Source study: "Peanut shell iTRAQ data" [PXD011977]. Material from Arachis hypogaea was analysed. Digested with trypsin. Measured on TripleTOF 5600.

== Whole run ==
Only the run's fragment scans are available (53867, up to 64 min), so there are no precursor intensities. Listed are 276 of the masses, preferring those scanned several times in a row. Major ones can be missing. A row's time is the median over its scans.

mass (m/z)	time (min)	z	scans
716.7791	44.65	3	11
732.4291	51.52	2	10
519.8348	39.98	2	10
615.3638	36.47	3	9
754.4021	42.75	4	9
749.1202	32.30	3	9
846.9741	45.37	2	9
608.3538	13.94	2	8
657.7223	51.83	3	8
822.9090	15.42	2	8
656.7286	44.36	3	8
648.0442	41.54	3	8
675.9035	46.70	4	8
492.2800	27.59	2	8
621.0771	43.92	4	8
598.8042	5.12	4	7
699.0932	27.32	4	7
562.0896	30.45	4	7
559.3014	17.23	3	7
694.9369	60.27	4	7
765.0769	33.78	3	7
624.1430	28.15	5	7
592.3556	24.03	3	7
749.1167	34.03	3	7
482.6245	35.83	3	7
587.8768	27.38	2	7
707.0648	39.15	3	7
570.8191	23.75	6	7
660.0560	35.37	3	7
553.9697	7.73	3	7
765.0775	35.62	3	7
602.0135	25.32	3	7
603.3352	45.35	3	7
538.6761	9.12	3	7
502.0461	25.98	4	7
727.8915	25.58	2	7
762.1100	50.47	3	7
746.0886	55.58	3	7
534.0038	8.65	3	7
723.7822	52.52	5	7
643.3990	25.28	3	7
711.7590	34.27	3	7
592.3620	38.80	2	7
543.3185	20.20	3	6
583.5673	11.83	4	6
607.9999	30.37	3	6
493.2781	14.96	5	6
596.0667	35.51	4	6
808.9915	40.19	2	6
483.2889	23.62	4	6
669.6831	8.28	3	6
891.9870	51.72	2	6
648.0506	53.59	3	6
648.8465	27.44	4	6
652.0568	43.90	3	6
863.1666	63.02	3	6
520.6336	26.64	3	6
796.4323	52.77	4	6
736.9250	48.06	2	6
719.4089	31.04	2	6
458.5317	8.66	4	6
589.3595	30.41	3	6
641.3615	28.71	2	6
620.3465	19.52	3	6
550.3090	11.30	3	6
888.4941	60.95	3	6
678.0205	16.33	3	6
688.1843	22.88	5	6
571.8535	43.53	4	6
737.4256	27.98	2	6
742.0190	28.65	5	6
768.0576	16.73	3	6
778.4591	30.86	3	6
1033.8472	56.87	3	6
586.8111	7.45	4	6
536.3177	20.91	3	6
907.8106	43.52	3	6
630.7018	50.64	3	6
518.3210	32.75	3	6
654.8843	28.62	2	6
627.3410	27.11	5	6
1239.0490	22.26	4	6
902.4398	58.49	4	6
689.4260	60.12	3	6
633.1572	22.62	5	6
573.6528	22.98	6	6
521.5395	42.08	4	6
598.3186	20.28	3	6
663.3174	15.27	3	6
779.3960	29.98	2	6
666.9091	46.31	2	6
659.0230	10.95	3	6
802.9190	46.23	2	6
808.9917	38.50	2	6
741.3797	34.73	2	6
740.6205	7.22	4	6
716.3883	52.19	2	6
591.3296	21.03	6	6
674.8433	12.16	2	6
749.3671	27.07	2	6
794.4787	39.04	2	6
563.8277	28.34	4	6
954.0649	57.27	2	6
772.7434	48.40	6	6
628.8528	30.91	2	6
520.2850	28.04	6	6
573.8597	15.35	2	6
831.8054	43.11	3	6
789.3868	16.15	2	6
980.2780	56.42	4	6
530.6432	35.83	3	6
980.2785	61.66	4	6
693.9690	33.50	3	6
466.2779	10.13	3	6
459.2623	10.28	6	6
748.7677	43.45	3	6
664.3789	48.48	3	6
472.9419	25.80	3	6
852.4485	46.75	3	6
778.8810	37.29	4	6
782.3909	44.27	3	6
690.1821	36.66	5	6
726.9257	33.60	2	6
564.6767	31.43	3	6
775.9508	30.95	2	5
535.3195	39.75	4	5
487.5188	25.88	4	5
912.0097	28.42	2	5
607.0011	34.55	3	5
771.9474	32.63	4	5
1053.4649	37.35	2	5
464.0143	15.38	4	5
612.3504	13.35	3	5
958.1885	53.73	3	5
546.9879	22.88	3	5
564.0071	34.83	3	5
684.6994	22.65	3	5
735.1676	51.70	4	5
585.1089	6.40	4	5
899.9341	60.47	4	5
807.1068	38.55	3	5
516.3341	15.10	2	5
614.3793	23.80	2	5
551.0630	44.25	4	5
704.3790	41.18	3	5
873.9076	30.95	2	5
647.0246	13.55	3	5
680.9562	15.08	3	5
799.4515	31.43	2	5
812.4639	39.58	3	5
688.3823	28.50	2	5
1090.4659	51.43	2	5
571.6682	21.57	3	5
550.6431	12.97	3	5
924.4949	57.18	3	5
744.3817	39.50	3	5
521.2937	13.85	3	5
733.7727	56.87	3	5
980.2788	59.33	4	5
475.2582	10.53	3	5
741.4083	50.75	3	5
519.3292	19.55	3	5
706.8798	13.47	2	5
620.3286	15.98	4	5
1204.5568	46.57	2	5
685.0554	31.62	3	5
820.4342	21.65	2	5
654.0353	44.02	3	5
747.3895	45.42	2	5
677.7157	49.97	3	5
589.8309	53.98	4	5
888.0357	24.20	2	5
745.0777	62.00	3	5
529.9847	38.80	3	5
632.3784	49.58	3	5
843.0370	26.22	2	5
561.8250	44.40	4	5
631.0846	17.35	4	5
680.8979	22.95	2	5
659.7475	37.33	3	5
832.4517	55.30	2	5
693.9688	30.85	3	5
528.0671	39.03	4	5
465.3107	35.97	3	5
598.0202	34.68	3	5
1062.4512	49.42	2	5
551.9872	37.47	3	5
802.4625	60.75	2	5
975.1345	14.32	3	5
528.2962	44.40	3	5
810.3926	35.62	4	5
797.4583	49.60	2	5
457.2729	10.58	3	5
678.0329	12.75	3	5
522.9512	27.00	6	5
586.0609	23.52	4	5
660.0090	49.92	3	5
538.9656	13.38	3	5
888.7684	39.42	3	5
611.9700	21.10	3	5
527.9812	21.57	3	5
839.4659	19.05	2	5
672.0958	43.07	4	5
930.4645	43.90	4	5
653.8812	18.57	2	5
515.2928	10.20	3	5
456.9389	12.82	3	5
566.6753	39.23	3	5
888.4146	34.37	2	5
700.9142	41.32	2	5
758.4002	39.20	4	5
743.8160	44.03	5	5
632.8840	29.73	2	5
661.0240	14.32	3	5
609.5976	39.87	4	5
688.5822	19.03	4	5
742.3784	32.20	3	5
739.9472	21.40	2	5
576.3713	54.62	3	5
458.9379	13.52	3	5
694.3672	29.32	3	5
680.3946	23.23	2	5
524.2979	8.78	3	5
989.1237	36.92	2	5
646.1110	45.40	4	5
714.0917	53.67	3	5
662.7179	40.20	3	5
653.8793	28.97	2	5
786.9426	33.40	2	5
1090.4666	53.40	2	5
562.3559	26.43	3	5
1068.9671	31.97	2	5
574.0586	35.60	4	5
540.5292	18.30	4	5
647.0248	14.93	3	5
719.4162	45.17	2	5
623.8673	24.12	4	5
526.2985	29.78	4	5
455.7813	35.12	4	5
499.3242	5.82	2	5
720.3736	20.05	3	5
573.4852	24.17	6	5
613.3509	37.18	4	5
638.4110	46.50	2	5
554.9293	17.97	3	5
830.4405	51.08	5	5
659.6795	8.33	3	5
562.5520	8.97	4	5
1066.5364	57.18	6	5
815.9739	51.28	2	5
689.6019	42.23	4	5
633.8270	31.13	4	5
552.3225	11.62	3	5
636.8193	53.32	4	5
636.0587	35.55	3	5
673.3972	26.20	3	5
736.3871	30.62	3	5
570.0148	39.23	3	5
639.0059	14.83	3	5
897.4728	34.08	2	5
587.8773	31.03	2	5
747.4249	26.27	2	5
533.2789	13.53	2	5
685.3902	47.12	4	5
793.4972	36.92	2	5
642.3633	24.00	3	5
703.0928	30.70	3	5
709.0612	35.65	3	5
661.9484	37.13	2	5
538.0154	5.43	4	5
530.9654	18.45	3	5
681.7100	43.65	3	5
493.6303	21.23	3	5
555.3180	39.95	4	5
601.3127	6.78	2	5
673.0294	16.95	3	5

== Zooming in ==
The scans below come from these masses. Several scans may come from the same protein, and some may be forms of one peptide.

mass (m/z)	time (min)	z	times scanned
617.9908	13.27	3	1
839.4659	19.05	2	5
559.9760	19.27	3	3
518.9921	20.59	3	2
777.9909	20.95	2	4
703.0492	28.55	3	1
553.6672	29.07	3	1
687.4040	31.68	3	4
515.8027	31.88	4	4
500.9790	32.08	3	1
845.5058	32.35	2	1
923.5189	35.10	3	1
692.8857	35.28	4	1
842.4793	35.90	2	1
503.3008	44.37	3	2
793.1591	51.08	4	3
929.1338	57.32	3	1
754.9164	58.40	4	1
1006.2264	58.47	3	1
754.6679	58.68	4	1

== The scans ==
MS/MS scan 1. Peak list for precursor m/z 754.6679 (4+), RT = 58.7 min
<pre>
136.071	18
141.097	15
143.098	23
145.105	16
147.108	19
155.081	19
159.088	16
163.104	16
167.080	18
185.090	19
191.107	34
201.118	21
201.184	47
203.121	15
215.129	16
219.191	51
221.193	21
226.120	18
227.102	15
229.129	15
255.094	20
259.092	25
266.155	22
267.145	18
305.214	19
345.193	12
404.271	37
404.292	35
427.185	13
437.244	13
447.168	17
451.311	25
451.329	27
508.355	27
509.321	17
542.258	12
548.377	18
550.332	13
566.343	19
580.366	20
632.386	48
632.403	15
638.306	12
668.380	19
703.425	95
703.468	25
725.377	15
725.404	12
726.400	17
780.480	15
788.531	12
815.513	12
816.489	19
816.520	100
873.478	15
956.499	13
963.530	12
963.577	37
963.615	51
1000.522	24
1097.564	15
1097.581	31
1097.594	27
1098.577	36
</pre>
Fragment assignments: 226.120 PGA internal, 305.214 whole tag, 451.311 y1, 632.386 b3, 668.380 y3, 703.425 b4, 725.404 y4, 816.520 b5, 963.577 b6, 1000.522 y7, 1097.564 y8
Top candidate: (+304.21)-VLDALFPSVLGGTC(+57.02)AIPGAFGC(+57.02)GK(+304.21) (very likely)
From: V-type proton ATPase catalytic subunit A (Ahy_A04g021649, A0A445DLJ6)

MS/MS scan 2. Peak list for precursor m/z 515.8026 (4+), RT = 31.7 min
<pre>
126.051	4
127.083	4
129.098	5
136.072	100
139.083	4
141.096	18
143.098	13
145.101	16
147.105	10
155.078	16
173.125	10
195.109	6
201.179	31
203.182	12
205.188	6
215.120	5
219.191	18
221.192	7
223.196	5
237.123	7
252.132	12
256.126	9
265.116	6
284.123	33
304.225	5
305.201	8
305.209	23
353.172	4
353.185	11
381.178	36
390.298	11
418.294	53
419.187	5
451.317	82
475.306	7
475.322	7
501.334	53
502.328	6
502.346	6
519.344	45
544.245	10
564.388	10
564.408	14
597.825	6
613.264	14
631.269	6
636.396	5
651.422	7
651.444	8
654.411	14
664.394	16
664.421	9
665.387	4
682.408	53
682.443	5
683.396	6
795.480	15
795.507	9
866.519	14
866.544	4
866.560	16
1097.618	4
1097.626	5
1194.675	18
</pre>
Fragment assignments: 237.123 TY-CO internal, 252.132 PPG internal, 265.116 TY internal, 284.123 PGE internal, 381.178 PPGE internal, 390.298 a1, 418.294 b1, 451.317 y1, 501.334 b2-H2O, 519.344 b2, 564.408 y2, 631.269 PPGEYS internal, 651.444 y3, 654.411 a3, 664.394 b3-H2O, 682.408 b3, 795.480 b4, 866.519 b5, 1097.618 y7, 1194.675 y8
Top candidate: (+304.21)-ITYIAPPGEYSLK(+304.21) (near certain)
From: V-type proton ATPase catalytic subunit A (Ahy_A04g021649, A0A445DLJ6)

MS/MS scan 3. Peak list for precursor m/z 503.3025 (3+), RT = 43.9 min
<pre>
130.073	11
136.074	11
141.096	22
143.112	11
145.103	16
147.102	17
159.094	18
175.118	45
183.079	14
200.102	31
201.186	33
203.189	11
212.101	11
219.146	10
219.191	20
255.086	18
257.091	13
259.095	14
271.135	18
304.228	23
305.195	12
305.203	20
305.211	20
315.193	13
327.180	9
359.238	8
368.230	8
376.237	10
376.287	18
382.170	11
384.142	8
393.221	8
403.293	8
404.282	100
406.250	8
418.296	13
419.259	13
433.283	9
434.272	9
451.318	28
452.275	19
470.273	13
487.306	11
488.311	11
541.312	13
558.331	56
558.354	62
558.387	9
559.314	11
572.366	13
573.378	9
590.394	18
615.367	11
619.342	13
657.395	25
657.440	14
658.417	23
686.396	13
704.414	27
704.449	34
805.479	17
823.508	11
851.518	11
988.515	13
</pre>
Fragment assignments: 175.118 y1, 305.211 whole tag, 359.238 y3, 376.287 a1, 404.282 b1, 470.273 y4-NH3, 487.306 y4, 541.312 y5-NH3, 558.331 y5, 572.366 b3-H2O, 657.395 y6, 686.396 b4-H2O, 704.414 b4, 988.515 y9-NH3
Top candidate: (+304.21)-VVSNFVAQALR (very likely)
From: UDP-glucuronate decarboxylase (Ahy_A02g005030, A0A445E5X8)

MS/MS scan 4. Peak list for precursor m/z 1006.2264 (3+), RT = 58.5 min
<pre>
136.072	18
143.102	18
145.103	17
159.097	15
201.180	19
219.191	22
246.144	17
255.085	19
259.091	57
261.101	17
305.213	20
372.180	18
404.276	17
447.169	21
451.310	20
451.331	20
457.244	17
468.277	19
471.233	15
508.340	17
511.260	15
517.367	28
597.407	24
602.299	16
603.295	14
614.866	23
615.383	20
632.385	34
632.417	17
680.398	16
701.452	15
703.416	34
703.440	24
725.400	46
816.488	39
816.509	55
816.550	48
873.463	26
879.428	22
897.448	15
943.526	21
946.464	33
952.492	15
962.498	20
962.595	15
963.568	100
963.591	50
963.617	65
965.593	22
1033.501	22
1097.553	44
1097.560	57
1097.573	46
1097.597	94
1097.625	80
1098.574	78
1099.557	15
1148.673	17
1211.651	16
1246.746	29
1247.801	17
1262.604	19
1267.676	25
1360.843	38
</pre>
Fragment assignments: 305.213 whole tag, 404.276 b1, 451.310 y1, 508.340 y2, 517.367 b2, 632.385 b3, 703.440 b4, 725.400 y4, 816.509 b5, 963.591 b6, 1097.573 y8, 1098.574 y8 M+1, 1246.746 b9
Top candidate: (+304.21)-VLDALFPSVLGGTC(+57.02)AIPGAFGC(+57.02)GK(+304.21) selected as M+1 (very likely)
From: V-type proton ATPase catalytic subunit A (Ahy_A04g021649, A0A445DLJ6)

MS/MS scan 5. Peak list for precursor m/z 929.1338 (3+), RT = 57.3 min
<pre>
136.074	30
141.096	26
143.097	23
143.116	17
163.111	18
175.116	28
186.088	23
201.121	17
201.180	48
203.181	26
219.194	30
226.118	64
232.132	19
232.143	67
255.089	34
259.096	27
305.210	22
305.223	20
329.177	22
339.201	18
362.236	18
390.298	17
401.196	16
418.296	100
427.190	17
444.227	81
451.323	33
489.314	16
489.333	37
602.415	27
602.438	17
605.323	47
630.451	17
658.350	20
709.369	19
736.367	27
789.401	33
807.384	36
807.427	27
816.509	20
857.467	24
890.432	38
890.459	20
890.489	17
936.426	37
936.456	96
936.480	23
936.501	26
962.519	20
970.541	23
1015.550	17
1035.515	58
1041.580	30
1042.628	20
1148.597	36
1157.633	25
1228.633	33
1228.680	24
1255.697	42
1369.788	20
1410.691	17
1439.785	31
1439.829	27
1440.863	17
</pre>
Fragment assignments: 175.116 y1, 232.143 y2, 362.236 b1, 427.190 y4-NH3, 444.227 y4, 605.323 b3, 658.350 y6, 736.367 b4, 789.401 y7, 807.384 b5, 890.432 y8, 936.426 b6, 1035.515 b7, 1148.597 b8, 1228.633 y11
Top candidate: (+304.21)-GNEMAEVLM(+15.99)DFPQLTMTLPDGR (near certain)
From: V-type proton ATPase catalytic subunit A (Ahy_A04g021649, A0A445DLJ6)

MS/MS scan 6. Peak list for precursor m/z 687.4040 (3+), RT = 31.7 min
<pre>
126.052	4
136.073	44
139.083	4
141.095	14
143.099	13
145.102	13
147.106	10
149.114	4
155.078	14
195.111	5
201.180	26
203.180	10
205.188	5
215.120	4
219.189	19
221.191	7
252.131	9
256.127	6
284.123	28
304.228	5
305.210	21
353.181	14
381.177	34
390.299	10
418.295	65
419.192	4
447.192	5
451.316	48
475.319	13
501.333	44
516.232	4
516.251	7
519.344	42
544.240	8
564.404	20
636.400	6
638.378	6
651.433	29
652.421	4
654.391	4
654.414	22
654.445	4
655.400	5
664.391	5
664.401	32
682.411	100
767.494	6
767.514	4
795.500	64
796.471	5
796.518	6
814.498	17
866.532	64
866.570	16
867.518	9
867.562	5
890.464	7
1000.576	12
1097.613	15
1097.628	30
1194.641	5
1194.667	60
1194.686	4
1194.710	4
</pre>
Same neutral mass as scan 2, at another charge and at about the same time. Recurring here: that scan's b2, b3, b5, y1, y2, y3, y7 and y8.
Fragment assignments: 136.073 imm Y, 284.123 PGE internal, 305.210 whole tag, 381.177 PPGE internal, 390.299 a1, 418.295 b1, 451.316 y1, 501.333 b2-H2O, 519.344 b2, 544.240 PPGEY internal, 564.404 y2, 651.433 y3, 654.414 a3, 664.401 b3-H2O, 682.411 b3, 767.494 a4, 795.500 b4, 814.498 y4, 866.532 b5, 1000.576 y6, 1097.613 y7, 1194.667 y8
Top candidate: (+304.21)-ITYIAPPGEYSLK(+304.21) (near certain)
From: V-type proton ATPase catalytic subunit A (Ahy_A04g021649, A0A445DLJ6)

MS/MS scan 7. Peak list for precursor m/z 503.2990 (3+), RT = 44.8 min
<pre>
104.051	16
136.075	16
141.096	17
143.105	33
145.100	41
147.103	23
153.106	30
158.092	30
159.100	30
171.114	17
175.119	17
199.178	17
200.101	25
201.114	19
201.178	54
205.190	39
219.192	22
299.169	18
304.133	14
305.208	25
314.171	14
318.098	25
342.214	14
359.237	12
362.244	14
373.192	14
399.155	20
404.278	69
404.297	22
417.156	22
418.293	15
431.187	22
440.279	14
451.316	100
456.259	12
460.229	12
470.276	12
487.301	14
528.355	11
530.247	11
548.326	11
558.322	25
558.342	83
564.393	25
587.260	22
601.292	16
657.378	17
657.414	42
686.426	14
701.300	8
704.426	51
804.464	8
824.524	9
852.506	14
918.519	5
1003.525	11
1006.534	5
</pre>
Same precursor as scan 3. Recurring here: that scan's b1, b4, y1, y3, y4 and y5.
Fragment assignments: 158.092 y1-NH3, 175.119 y1, 342.214 y3-NH3, 359.237 y3, 404.278 b1, 470.276 y4-NH3, 487.301 y4, 558.342 y5, 657.414 y6, 686.426 b4-H2O, 704.426 b4, 804.464 y7, 918.519 y8
Top candidate: (+304.21)-VVSNFVAQALR (very likely)
From: UDP-glucuronate decarboxylase (Ahy_A02g005030, A0A445E5X8)

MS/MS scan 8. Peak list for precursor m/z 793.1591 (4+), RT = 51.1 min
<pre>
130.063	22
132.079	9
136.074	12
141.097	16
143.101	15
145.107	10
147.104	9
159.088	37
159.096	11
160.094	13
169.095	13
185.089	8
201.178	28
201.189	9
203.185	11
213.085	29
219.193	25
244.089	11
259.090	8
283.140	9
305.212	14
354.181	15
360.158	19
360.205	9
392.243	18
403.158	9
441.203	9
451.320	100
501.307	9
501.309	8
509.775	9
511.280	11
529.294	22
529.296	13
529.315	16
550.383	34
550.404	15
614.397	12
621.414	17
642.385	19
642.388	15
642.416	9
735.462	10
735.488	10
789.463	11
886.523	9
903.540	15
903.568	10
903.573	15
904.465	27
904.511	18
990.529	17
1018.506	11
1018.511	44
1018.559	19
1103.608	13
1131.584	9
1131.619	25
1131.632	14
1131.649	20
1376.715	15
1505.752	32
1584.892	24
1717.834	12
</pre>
Fragment assignments: 283.140 PAN internal, 305.212 whole tag, 354.181 PANA internal, 360.158 PDF internal, 392.243 b1, 451.320 y1, 501.309 a2, 509.775 b6²⁺, 529.296 b2, 550.383 y2, 614.397 a3, 621.414 y3, 642.388 b3, 735.462 y4, 789.463 b4, 886.523 y6-NH3, 903.568 y6, 904.465 b5, 990.529 a6, 1018.511 b6, 1131.619 b7, 1376.715 b9, 1505.752 b10, 1717.834 b12
Top candidate: (+304.21)-SHLFDNIMNEPDFWTDPANAVK(+304.21) (near certain)
From: a variant or close relative of protein-serine/threonine phosphatase (Ahy_B03g066170, A0A445A3G6)

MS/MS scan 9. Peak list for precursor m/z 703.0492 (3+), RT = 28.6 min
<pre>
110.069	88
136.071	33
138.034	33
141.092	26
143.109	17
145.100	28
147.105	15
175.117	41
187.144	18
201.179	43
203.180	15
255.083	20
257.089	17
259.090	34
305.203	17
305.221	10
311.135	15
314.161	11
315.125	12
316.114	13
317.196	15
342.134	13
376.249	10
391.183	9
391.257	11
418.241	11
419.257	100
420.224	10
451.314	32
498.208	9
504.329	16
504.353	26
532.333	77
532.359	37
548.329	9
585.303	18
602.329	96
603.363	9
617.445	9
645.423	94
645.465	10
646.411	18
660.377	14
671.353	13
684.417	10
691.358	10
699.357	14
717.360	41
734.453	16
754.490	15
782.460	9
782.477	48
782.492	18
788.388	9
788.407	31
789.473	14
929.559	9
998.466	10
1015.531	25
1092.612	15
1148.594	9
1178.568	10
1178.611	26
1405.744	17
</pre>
Fragment assignments: 110.069 imm H, 175.117 y1, 391.257 a1, 419.257 b1, 504.353 a2, 532.333 b2, 585.303 y5-NH3, 602.329 y5, 645.423 b3, 660.377 b8²⁺, 717.360 y6, 754.490 a4, 782.477 b4, 788.388 y7, 788.407 y13²⁺, 929.559 b5, 1015.531 y9, 1092.612 b6, 1178.568 y10
Top candidate: (+304.21)-NIIHFYNLAN(+0.98)QAVER (near certain)
From: V-type proton ATPase catalytic subunit A (Ahy_A04g021649, A0A445DLJ6)

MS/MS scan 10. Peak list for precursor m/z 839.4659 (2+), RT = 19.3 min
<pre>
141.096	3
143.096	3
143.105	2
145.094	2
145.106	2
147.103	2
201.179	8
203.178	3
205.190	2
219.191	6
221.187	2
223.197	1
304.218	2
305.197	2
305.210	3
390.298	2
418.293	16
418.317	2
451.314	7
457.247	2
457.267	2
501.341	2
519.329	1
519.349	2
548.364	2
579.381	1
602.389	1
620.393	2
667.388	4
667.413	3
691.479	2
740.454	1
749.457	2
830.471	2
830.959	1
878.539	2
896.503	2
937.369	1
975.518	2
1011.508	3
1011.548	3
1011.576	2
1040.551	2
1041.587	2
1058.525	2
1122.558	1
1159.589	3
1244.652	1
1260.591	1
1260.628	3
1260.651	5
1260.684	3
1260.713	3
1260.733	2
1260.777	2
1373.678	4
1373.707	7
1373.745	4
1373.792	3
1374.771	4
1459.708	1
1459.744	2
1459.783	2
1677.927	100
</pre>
Fragment assignments: 305.210 whole tag, 390.298 a1, 418.293 b1, 451.314 y1, 501.341 b2-H2O, 519.349 b2, 602.389 b3-H2O, 620.393 b3, 667.388 y3, 749.457 b4-H2O, 830.471 parent-H2O²⁺, 830.959 parent-NH3²⁺, 896.503 b5, 1011.548 b6, 1058.525 y6, 1159.589 y7, 1260.628 y8, 1677.927 parent
Top candidate: (+304.21)-LTTFEDSEK(+304.21) (near certain)
From: V-type proton ATPase catalytic subunit A (Ahy_A04g021649, A0A445DLJ6)

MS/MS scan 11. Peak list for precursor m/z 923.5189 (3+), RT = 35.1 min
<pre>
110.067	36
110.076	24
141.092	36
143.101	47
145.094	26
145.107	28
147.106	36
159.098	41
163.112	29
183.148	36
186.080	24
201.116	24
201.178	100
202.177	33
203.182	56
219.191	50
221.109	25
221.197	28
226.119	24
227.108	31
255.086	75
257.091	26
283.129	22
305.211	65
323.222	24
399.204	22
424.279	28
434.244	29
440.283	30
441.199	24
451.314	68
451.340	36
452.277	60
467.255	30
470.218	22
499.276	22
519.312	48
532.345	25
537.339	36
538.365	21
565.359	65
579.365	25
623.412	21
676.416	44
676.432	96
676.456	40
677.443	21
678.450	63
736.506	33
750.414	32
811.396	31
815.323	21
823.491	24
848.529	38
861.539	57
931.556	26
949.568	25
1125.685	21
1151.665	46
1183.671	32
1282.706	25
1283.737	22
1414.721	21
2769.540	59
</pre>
Fragment assignments: 110.067 imm H, 305.211 whole tag, 424.279 a1, 451.314 y1, 452.277 b1, 519.312 y6-NH3²⁺, 565.359 b2, 579.365 y2, 676.432 y3, 678.450 b3, 848.529 b5-H2O, 949.568 b6-H2O, 1151.665 y7, 1183.671 b8, 1282.706 b9
Top candidate: (+304.21)-FLLTSTSEVYGDPLQHPQK(+304.21) (near certain)
From: UDP-glucuronate decarboxylase (Ahy_A02g005030, A0A445E5X8)

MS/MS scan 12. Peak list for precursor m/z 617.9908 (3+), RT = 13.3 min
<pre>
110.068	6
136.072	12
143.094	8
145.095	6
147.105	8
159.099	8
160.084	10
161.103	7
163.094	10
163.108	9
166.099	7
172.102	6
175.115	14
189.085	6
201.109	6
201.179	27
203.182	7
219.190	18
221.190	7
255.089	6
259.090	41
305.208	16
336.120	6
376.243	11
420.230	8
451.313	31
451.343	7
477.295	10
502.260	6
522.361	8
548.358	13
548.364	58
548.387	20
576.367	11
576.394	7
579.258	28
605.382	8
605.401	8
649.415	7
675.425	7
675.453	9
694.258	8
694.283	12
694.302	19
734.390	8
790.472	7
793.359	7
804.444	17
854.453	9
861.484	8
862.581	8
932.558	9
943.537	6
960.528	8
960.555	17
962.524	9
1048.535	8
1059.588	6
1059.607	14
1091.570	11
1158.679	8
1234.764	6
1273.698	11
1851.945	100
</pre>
Fragment assignments: 579.258 y5, 694.283 y6, 793.359 y7, 804.444 b4, 861.484 b5, 960.555 b6, 1059.607 b7, 1158.679 b8, 1273.698 b9, 1851.945 parent
Top candidate: (+304.21)-DRIDGVVVN(+0.98)GSMER (likely)
From: Aminotransferase class V domain-containing protein (Ahy_B05g079754, A0A444ZAT5), if the peptide is right

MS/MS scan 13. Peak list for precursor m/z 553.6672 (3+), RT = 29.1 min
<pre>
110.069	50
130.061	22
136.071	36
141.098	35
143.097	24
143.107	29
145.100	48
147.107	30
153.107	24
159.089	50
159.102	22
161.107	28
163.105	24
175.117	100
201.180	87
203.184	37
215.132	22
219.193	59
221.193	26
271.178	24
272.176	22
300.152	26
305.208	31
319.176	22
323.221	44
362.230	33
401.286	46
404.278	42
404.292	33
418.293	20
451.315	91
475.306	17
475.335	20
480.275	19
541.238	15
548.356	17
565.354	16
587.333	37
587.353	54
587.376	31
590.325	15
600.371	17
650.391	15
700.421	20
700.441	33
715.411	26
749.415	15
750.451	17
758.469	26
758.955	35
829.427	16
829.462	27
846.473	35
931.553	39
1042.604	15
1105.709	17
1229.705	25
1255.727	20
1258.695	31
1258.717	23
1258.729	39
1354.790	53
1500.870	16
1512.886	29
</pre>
Fragment assignments: 175.117 y1, 271.178 y2-NH3, 401.286 y3, 404.278 b1, 480.275 b6²⁺, 587.353 y5, 600.371 b3-NH3, 700.441 y6, 715.411 b4-NH3, 829.462 b5-NH3, 846.473 b5, 1042.604 y9, 1255.727 y11, 1258.695 b9, 1354.790 b10-NH3
Top candidate: (+304.21)-VGRDNLIGEIIR (near certain)
From: V-type proton ATPase catalytic subunit A (Ahy_A04g021649, A0A445DLJ6)

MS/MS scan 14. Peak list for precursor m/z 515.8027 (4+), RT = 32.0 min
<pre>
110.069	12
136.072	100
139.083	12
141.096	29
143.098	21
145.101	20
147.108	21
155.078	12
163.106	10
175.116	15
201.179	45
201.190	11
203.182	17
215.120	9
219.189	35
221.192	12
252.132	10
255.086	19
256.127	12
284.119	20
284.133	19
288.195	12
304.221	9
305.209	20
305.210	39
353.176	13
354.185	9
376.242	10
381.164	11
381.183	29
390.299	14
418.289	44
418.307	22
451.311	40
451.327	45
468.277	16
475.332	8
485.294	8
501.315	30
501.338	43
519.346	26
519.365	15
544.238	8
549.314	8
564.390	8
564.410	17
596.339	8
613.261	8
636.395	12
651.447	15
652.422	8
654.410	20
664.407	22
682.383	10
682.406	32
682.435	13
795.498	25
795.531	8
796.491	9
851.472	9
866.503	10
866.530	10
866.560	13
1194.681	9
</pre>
The same precursor as scan 2 and at about the same time. The peaks in common include that scan's b2, b3, b4, b5, y1, y2, y3 and y8.
Fragment assignments: 390.299 a1, 418.289 b1, 451.311 y1, 501.338 b2-H2O, 519.346 b2, 549.314 y7²⁺, 564.410 y2, 651.447 y3, 654.410 a3, 664.407 b3-H2O, 682.406 b3, 795.498 b4, 796.491 y4-H2O, 866.530 b5, 1194.681 y8
Top candidate: (+304.21)-ITYIAPPGEYSLK(+304.21) (near certain)
From: V-type proton ATPase catalytic subunit A (Ahy_A04g021649, A0A445DLJ6)

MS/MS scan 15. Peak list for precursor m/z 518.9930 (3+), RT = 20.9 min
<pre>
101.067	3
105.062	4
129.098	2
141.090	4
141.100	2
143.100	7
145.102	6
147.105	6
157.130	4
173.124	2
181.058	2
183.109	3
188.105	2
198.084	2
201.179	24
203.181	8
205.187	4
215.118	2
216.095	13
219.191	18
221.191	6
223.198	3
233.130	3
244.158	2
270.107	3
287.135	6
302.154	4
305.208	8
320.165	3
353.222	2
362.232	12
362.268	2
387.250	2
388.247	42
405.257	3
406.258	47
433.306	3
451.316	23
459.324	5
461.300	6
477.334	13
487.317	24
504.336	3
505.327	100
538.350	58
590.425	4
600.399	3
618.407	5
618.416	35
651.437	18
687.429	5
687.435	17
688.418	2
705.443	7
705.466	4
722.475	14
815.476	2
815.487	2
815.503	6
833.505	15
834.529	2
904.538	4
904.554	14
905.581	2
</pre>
Fragment assignments: 188.105 SQ-CO internal, 216.095 SQ internal, 287.135 SQA internal, 353.222 y4-NH3²⁺, 406.258 b1, 433.306 y1-H2O, 451.316 y1, 477.334 a2, 487.317 b2-H2O, 505.327 b2, 538.350 y2, 590.425 a3, 600.399 b3-H2O, 618.416 b3, 651.437 y3, 687.435 b4-H2O, 705.443 b4, 722.475 y4, 815.487 b5-H2O, 833.505 b5, 904.538 b6
Top candidate: (+304.21)-TVISQALSK(+304.21) (near certain)
From: V-type proton ATPase catalytic subunit A (Ahy_A04g021649, A0A445DLJ6)

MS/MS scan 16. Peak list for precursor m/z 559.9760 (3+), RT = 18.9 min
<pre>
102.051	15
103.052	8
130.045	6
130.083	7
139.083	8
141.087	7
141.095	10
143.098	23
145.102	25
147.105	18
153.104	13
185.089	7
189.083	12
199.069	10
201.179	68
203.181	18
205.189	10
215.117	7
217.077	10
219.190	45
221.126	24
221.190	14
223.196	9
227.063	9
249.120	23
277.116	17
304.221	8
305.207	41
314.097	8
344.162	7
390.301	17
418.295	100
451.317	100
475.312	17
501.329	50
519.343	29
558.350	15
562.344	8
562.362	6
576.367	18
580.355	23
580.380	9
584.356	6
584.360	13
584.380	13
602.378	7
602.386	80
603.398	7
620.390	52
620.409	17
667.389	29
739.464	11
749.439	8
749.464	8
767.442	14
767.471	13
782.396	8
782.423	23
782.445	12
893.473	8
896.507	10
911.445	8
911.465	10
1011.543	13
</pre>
The same neutral mass as scan 10, in a different charge state and at about the same time. The peaks in common include scan 10's b1, b2, b3, b5, b6, y1 and y3.
Fragment assignments: 390.301 a1, 418.295 b1, 451.317 y1, 501.329 b2-H2O, 519.343 b2, 562.344 y2-H2O, 580.355 y2, 602.378 b3-H2O, 620.390 b3, 667.389 y3, 739.464 a4, 749.439 b4-H2O, 767.471 b4, 782.423 y4, 896.507 b5, 911.465 y5, 1011.543 b6
Top candidate: (+304.21)-LTTFEDSEK(+304.21) (near certain)
From: V-type proton ATPase catalytic subunit A (Ahy_A04g021649, A0A445DLJ6)

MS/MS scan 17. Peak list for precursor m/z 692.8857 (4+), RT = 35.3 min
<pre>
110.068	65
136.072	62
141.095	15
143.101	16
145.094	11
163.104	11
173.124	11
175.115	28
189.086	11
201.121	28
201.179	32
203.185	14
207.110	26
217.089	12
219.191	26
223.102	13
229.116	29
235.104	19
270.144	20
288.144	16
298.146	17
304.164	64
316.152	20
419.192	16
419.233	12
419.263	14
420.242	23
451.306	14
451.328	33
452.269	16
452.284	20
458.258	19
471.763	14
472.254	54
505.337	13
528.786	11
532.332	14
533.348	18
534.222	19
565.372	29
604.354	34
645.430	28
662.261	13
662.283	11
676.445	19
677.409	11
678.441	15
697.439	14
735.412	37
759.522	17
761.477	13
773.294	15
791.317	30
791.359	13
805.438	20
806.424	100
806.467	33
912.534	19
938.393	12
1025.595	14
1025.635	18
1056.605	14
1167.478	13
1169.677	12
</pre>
Same neutral mass as scan 11, at another charge and at about the same time. The peaks in common include scan 11's b1, b2 and b3.
Fragment assignments: 452.284 b1, 565.372 b2, 678.441 b3, 761.477 b4-H2O
Top candidate: (+304.21)-FLLTSTSEVYGDPLQHPQK(+304.21) (toss-up)
From: UDP-glucuronate decarboxylase (Ahy_A02g005030, A0A445E5X8), if the peptide is right

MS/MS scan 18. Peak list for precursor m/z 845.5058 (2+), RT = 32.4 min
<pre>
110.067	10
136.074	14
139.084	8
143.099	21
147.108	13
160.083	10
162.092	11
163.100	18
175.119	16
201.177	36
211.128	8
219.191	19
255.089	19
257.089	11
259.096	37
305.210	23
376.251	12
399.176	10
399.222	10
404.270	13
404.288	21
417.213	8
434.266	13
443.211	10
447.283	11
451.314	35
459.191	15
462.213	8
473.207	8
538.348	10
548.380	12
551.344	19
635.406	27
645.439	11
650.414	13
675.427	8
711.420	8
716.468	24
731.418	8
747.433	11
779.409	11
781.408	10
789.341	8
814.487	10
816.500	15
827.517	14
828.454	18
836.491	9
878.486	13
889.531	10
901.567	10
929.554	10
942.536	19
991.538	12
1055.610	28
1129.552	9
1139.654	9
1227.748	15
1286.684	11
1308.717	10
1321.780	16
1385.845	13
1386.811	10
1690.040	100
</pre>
Fragment assignments: 136.074 imm Y, 305.210 whole tag, 404.288 b1, 451.314 y1, 538.348 y2, 551.344 b2, 635.406 y3, 650.414 b3, 836.491 parent-H2O²⁺, 942.536 b5, 1055.610 b6, 1139.654 y7
Top candidate: (+304.21)-VFVYELPSK(+304.21) (near certain)
From: Exostosin GT47 domain-containing protein (Ahy_B03g063864, A0A444ZY42)

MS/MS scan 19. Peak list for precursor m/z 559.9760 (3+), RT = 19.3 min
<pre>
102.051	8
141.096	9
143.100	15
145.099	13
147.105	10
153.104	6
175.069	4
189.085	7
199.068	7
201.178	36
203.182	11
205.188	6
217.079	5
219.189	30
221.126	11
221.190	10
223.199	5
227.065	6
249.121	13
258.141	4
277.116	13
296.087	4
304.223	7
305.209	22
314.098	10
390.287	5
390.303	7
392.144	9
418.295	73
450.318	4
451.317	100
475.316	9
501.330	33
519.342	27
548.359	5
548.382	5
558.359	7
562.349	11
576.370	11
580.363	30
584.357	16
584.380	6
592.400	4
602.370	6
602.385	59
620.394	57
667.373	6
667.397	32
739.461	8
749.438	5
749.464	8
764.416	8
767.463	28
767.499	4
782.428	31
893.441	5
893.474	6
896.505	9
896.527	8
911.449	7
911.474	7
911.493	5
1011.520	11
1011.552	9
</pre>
The same precursor as scan 16 and at about the same time. Recurring here: that scan's b4, b5, b6, y1, y2, y3, y4 and y5.
Fragment assignments: 277.116 FE internal, 390.303 a1, 392.144 FED internal, 418.295 b1, 451.317 y1, 501.330 b2-H2O, 519.342 b2, 562.349 y2-H2O, 580.363 y2, 592.400 a3, 602.385 b3-H2O, 620.394 b3, 667.397 y3, 749.438 b4-H2O, 764.416 y4-H2O, 767.463 b4, 782.428 y4, 893.441 y5-H2O, 896.505 b5, 911.474 y5, 1011.520 b6
Top candidate: (+304.21)-LTTFEDSEK(+304.21) (near certain)
From: V-type proton ATPase catalytic subunit A (Ahy_A04g021649, A0A445DLJ6)

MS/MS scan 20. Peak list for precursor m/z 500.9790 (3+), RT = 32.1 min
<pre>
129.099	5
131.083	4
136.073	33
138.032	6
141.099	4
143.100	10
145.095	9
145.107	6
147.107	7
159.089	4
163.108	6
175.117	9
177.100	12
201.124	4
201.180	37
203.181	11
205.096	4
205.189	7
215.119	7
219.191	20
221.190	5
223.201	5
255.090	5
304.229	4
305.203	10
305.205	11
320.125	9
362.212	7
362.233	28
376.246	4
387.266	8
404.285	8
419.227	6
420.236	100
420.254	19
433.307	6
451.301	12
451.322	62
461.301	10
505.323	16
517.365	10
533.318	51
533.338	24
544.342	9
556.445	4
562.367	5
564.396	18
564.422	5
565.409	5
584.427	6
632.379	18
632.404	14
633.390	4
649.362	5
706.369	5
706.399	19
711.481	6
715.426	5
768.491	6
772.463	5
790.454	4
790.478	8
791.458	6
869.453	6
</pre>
Fragment assignments: 419.227 TGFL internal, 420.236 b1, 433.307 y1-H2O, 451.322 y1, 505.323 a2, 533.318 b2, 564.396 y2, 632.404 b3, 711.481 y3, 715.426 b4-H2O, 768.491 y4, 772.463 b5-H2O, 790.454 b5
Top candidate: (+304.21)-DLVTGFLK(+304.21) (near certain)
From: Beta-glucosidase (Ahy_A10g047128, A0A445B1N9)

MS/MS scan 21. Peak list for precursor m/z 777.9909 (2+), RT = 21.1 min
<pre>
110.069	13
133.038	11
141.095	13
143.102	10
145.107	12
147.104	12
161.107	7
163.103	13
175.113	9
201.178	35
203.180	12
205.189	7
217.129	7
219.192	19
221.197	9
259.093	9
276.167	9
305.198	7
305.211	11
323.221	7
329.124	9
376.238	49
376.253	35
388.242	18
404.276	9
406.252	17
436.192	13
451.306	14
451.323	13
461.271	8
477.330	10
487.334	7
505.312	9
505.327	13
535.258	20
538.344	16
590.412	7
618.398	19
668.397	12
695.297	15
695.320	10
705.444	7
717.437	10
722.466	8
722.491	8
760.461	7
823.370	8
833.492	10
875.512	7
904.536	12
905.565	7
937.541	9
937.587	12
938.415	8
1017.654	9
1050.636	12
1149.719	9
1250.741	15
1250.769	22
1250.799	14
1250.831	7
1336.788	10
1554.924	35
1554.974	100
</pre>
Same neutral mass as scan 15, in a different charge state and at about the same time. Recurring here: scan 15's b1, b2, b4, b5, b6, y1, y2 and y4.
Fragment assignments: 305.211 whole tag, 406.252 b1, 451.323 y1, 477.330 a2, 505.327 b2, 538.344 y2, 590.412 a3, 618.398 b3, 705.444 b4, 722.466 y4, 833.492 b5, 904.536 b6, 937.541 y6, 1050.636 y7, 1149.719 y8
Top candidate: (+304.21)-TVISQALSK(+304.21) (very likely)
From: V-type proton ATPase catalytic subunit A (Ahy_A04g021649, A0A445DLJ6)

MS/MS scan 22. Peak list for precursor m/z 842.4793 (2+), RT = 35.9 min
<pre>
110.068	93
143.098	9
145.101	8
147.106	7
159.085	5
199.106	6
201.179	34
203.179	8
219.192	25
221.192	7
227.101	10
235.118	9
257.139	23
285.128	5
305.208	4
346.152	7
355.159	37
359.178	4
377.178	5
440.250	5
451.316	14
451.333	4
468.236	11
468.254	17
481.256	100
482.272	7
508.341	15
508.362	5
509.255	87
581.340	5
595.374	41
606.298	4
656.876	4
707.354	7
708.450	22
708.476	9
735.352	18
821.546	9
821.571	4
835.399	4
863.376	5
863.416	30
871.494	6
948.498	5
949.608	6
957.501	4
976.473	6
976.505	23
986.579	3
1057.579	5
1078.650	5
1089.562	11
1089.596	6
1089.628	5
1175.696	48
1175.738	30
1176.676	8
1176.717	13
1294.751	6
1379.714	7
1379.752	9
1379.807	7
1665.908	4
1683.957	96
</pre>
Fragment assignments: 451.316 y1, 707.354 a4, 735.352 b4, 821.546 y5, 863.416 b5, 949.608 y6, 1078.650 y7, 1683.957 parent
Top candidate: (+304.21)-DADEQTVGLK(+304.21) (toss-up)
From: Uncharacterized protein (Ahy_B01g055867, A0A445AXF2), if the peptide is right

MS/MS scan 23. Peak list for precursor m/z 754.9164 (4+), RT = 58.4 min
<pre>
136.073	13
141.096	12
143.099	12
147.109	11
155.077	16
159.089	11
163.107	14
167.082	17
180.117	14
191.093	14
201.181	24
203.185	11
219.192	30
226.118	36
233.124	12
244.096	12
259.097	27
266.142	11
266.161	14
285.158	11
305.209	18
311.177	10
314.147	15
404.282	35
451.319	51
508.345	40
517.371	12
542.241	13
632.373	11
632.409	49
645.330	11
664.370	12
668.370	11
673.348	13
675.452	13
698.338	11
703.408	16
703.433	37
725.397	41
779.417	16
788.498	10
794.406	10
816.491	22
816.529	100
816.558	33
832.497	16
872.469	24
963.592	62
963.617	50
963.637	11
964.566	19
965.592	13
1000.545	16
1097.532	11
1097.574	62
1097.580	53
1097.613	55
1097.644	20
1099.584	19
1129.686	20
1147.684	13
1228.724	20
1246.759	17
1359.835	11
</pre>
Fragment assignments: 404.282 b1, 451.319 y1, 508.345 y2, 517.371 b2, 632.409 b3, 668.370 y3, 703.433 b4, 725.397 y4, 816.529 b5, 872.469 y5, 963.592 b6, 1000.545 y7, 1097.574 y8, 1129.686 b8-H2O, 1147.684 b8, 1228.724 b9-H2O, 1246.759 b9, 1359.835 b10
Top candidate: (+304.21)-VLDALFPSVLGGTC(+57.02)AIPGAFGC(+57.02)GK(+304.21) selected as M+1 (near certain)
From: V-type proton ATPase catalytic subunit A (Ahy_A04g021649, A0A445DLJ6)

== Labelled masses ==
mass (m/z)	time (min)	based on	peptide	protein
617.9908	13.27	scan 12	(+304.21)-DRIDGVVVN(+0.98)GSMER (uncertain)	Aminotransferase class V domain-containing protein (A0A444ZAT5), if the peptide is right
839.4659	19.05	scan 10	(+304.21)-LTTFEDSEK(+304.21)	V-type proton ATPase catalytic subunit A (A0A445DLJ6)
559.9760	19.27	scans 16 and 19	(+304.21)-LTTFEDSEK(+304.21)	V-type proton ATPase catalytic subunit A (A0A445DLJ6)
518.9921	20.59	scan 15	(+304.21)-TVISQALSK(+304.21)	V-type proton ATPase catalytic subunit A (A0A445DLJ6)
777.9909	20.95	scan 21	(+304.21)-TVISQALSK(+304.21)	V-type proton ATPase catalytic subunit A (A0A445DLJ6)
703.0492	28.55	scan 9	(+304.21)-NIIHFYNLAN(+0.98)QAVER	V-type proton ATPase catalytic subunit A (A0A445DLJ6)
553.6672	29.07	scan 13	(+304.21)-VGRDNLIGEIIR	V-type proton ATPase catalytic subunit A (A0A445DLJ6)
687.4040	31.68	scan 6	(+304.21)-ITYIAPPGEYSLK(+304.21)	V-type proton ATPase catalytic subunit A (A0A445DLJ6)
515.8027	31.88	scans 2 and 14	(+304.21)-ITYIAPPGEYSLK(+304.21)	V-type proton ATPase catalytic subunit A (A0A445DLJ6)
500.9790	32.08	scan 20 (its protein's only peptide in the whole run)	(+304.21)-DLVTGFLK(+304.21)	Beta-glucosidase (A0A445B1N9) (rests on one peptide)
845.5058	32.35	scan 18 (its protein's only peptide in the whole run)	(+304.21)-VFVYELPSK(+304.21)	Exostosin GT47 domain-containing protein (A0A444ZY42) (rests on one peptide)
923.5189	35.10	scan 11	(+304.21)-FLLTSTSEVYGDPLQHPQK(+304.21)	UDP-glucuronate decarboxylase (A0A445E5X8)
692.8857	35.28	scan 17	(+304.21)-FLLTSTSEVYGDPLQHPQK(+304.21) (uncertain)	UDP-glucuronate decarboxylase (A0A445E5X8), if the peptide is right
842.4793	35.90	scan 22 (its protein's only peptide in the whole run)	(+304.21)-DADEQTVGLK(+304.21) (uncertain)	Uncharacterized protein (A0A445AXF2), if the peptide is right (rests on one peptide)
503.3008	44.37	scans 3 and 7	(+304.21)-VVSNFVAQALR	UDP-glucuronate decarboxylase (A0A445E5X8)
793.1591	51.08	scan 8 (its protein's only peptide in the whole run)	(+304.21)-SHLFDNIMNEPDFWTDPANAVK(+304.21)	a variant or close relative of protein-serine/threonine phosphatase (A0A445A3G6) (rests on one peptide)
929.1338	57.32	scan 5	(+304.21)-GNEMAEVLM(+15.99)DFPQLTMTLPDGR	V-type proton ATPase catalytic subunit A (A0A445DLJ6)
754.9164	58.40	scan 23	(+304.21)-VLDALFPSVLGGTC(+57.02)AIPGAFGC(+57.02)GK(+304.21) selected as M+1	V-type proton ATPase catalytic subunit A (A0A445DLJ6)
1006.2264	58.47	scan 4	(+304.21)-VLDALFPSVLGGTC(+57.02)AIPGAFGC(+57.02)GK(+304.21) selected as M+1	V-type proton ATPase catalytic subunit A (A0A445DLJ6)
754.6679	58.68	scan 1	(+304.21)-VLDALFPSVLGGTC(+57.02)AIPGAFGC(+57.02)GK(+304.21)	V-type proton ATPase catalytic subunit A (A0A445DLJ6)

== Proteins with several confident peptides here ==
- Scans 1, 2, 4, 5, 6, 9, 10, 13, 14, 15, 16, 19, 21 and 23: 7 peptides of V-type proton ATPase catalytic subunit A (Ahy_A04g021649, A0A445DLJ6). These scans cover residues 93-101, 132-143, 262-274, 319-351, 367-388 and 630-644 of its 707 residues.
- Scans 3, 7 and 11: 2 peptides of UDP-glucuronate decarboxylase (Ahy_A02g005030, A0A445E5X8). These scans cover residues 219-237 and 295-305 of its 428 residues. Scan 17 may belong here too.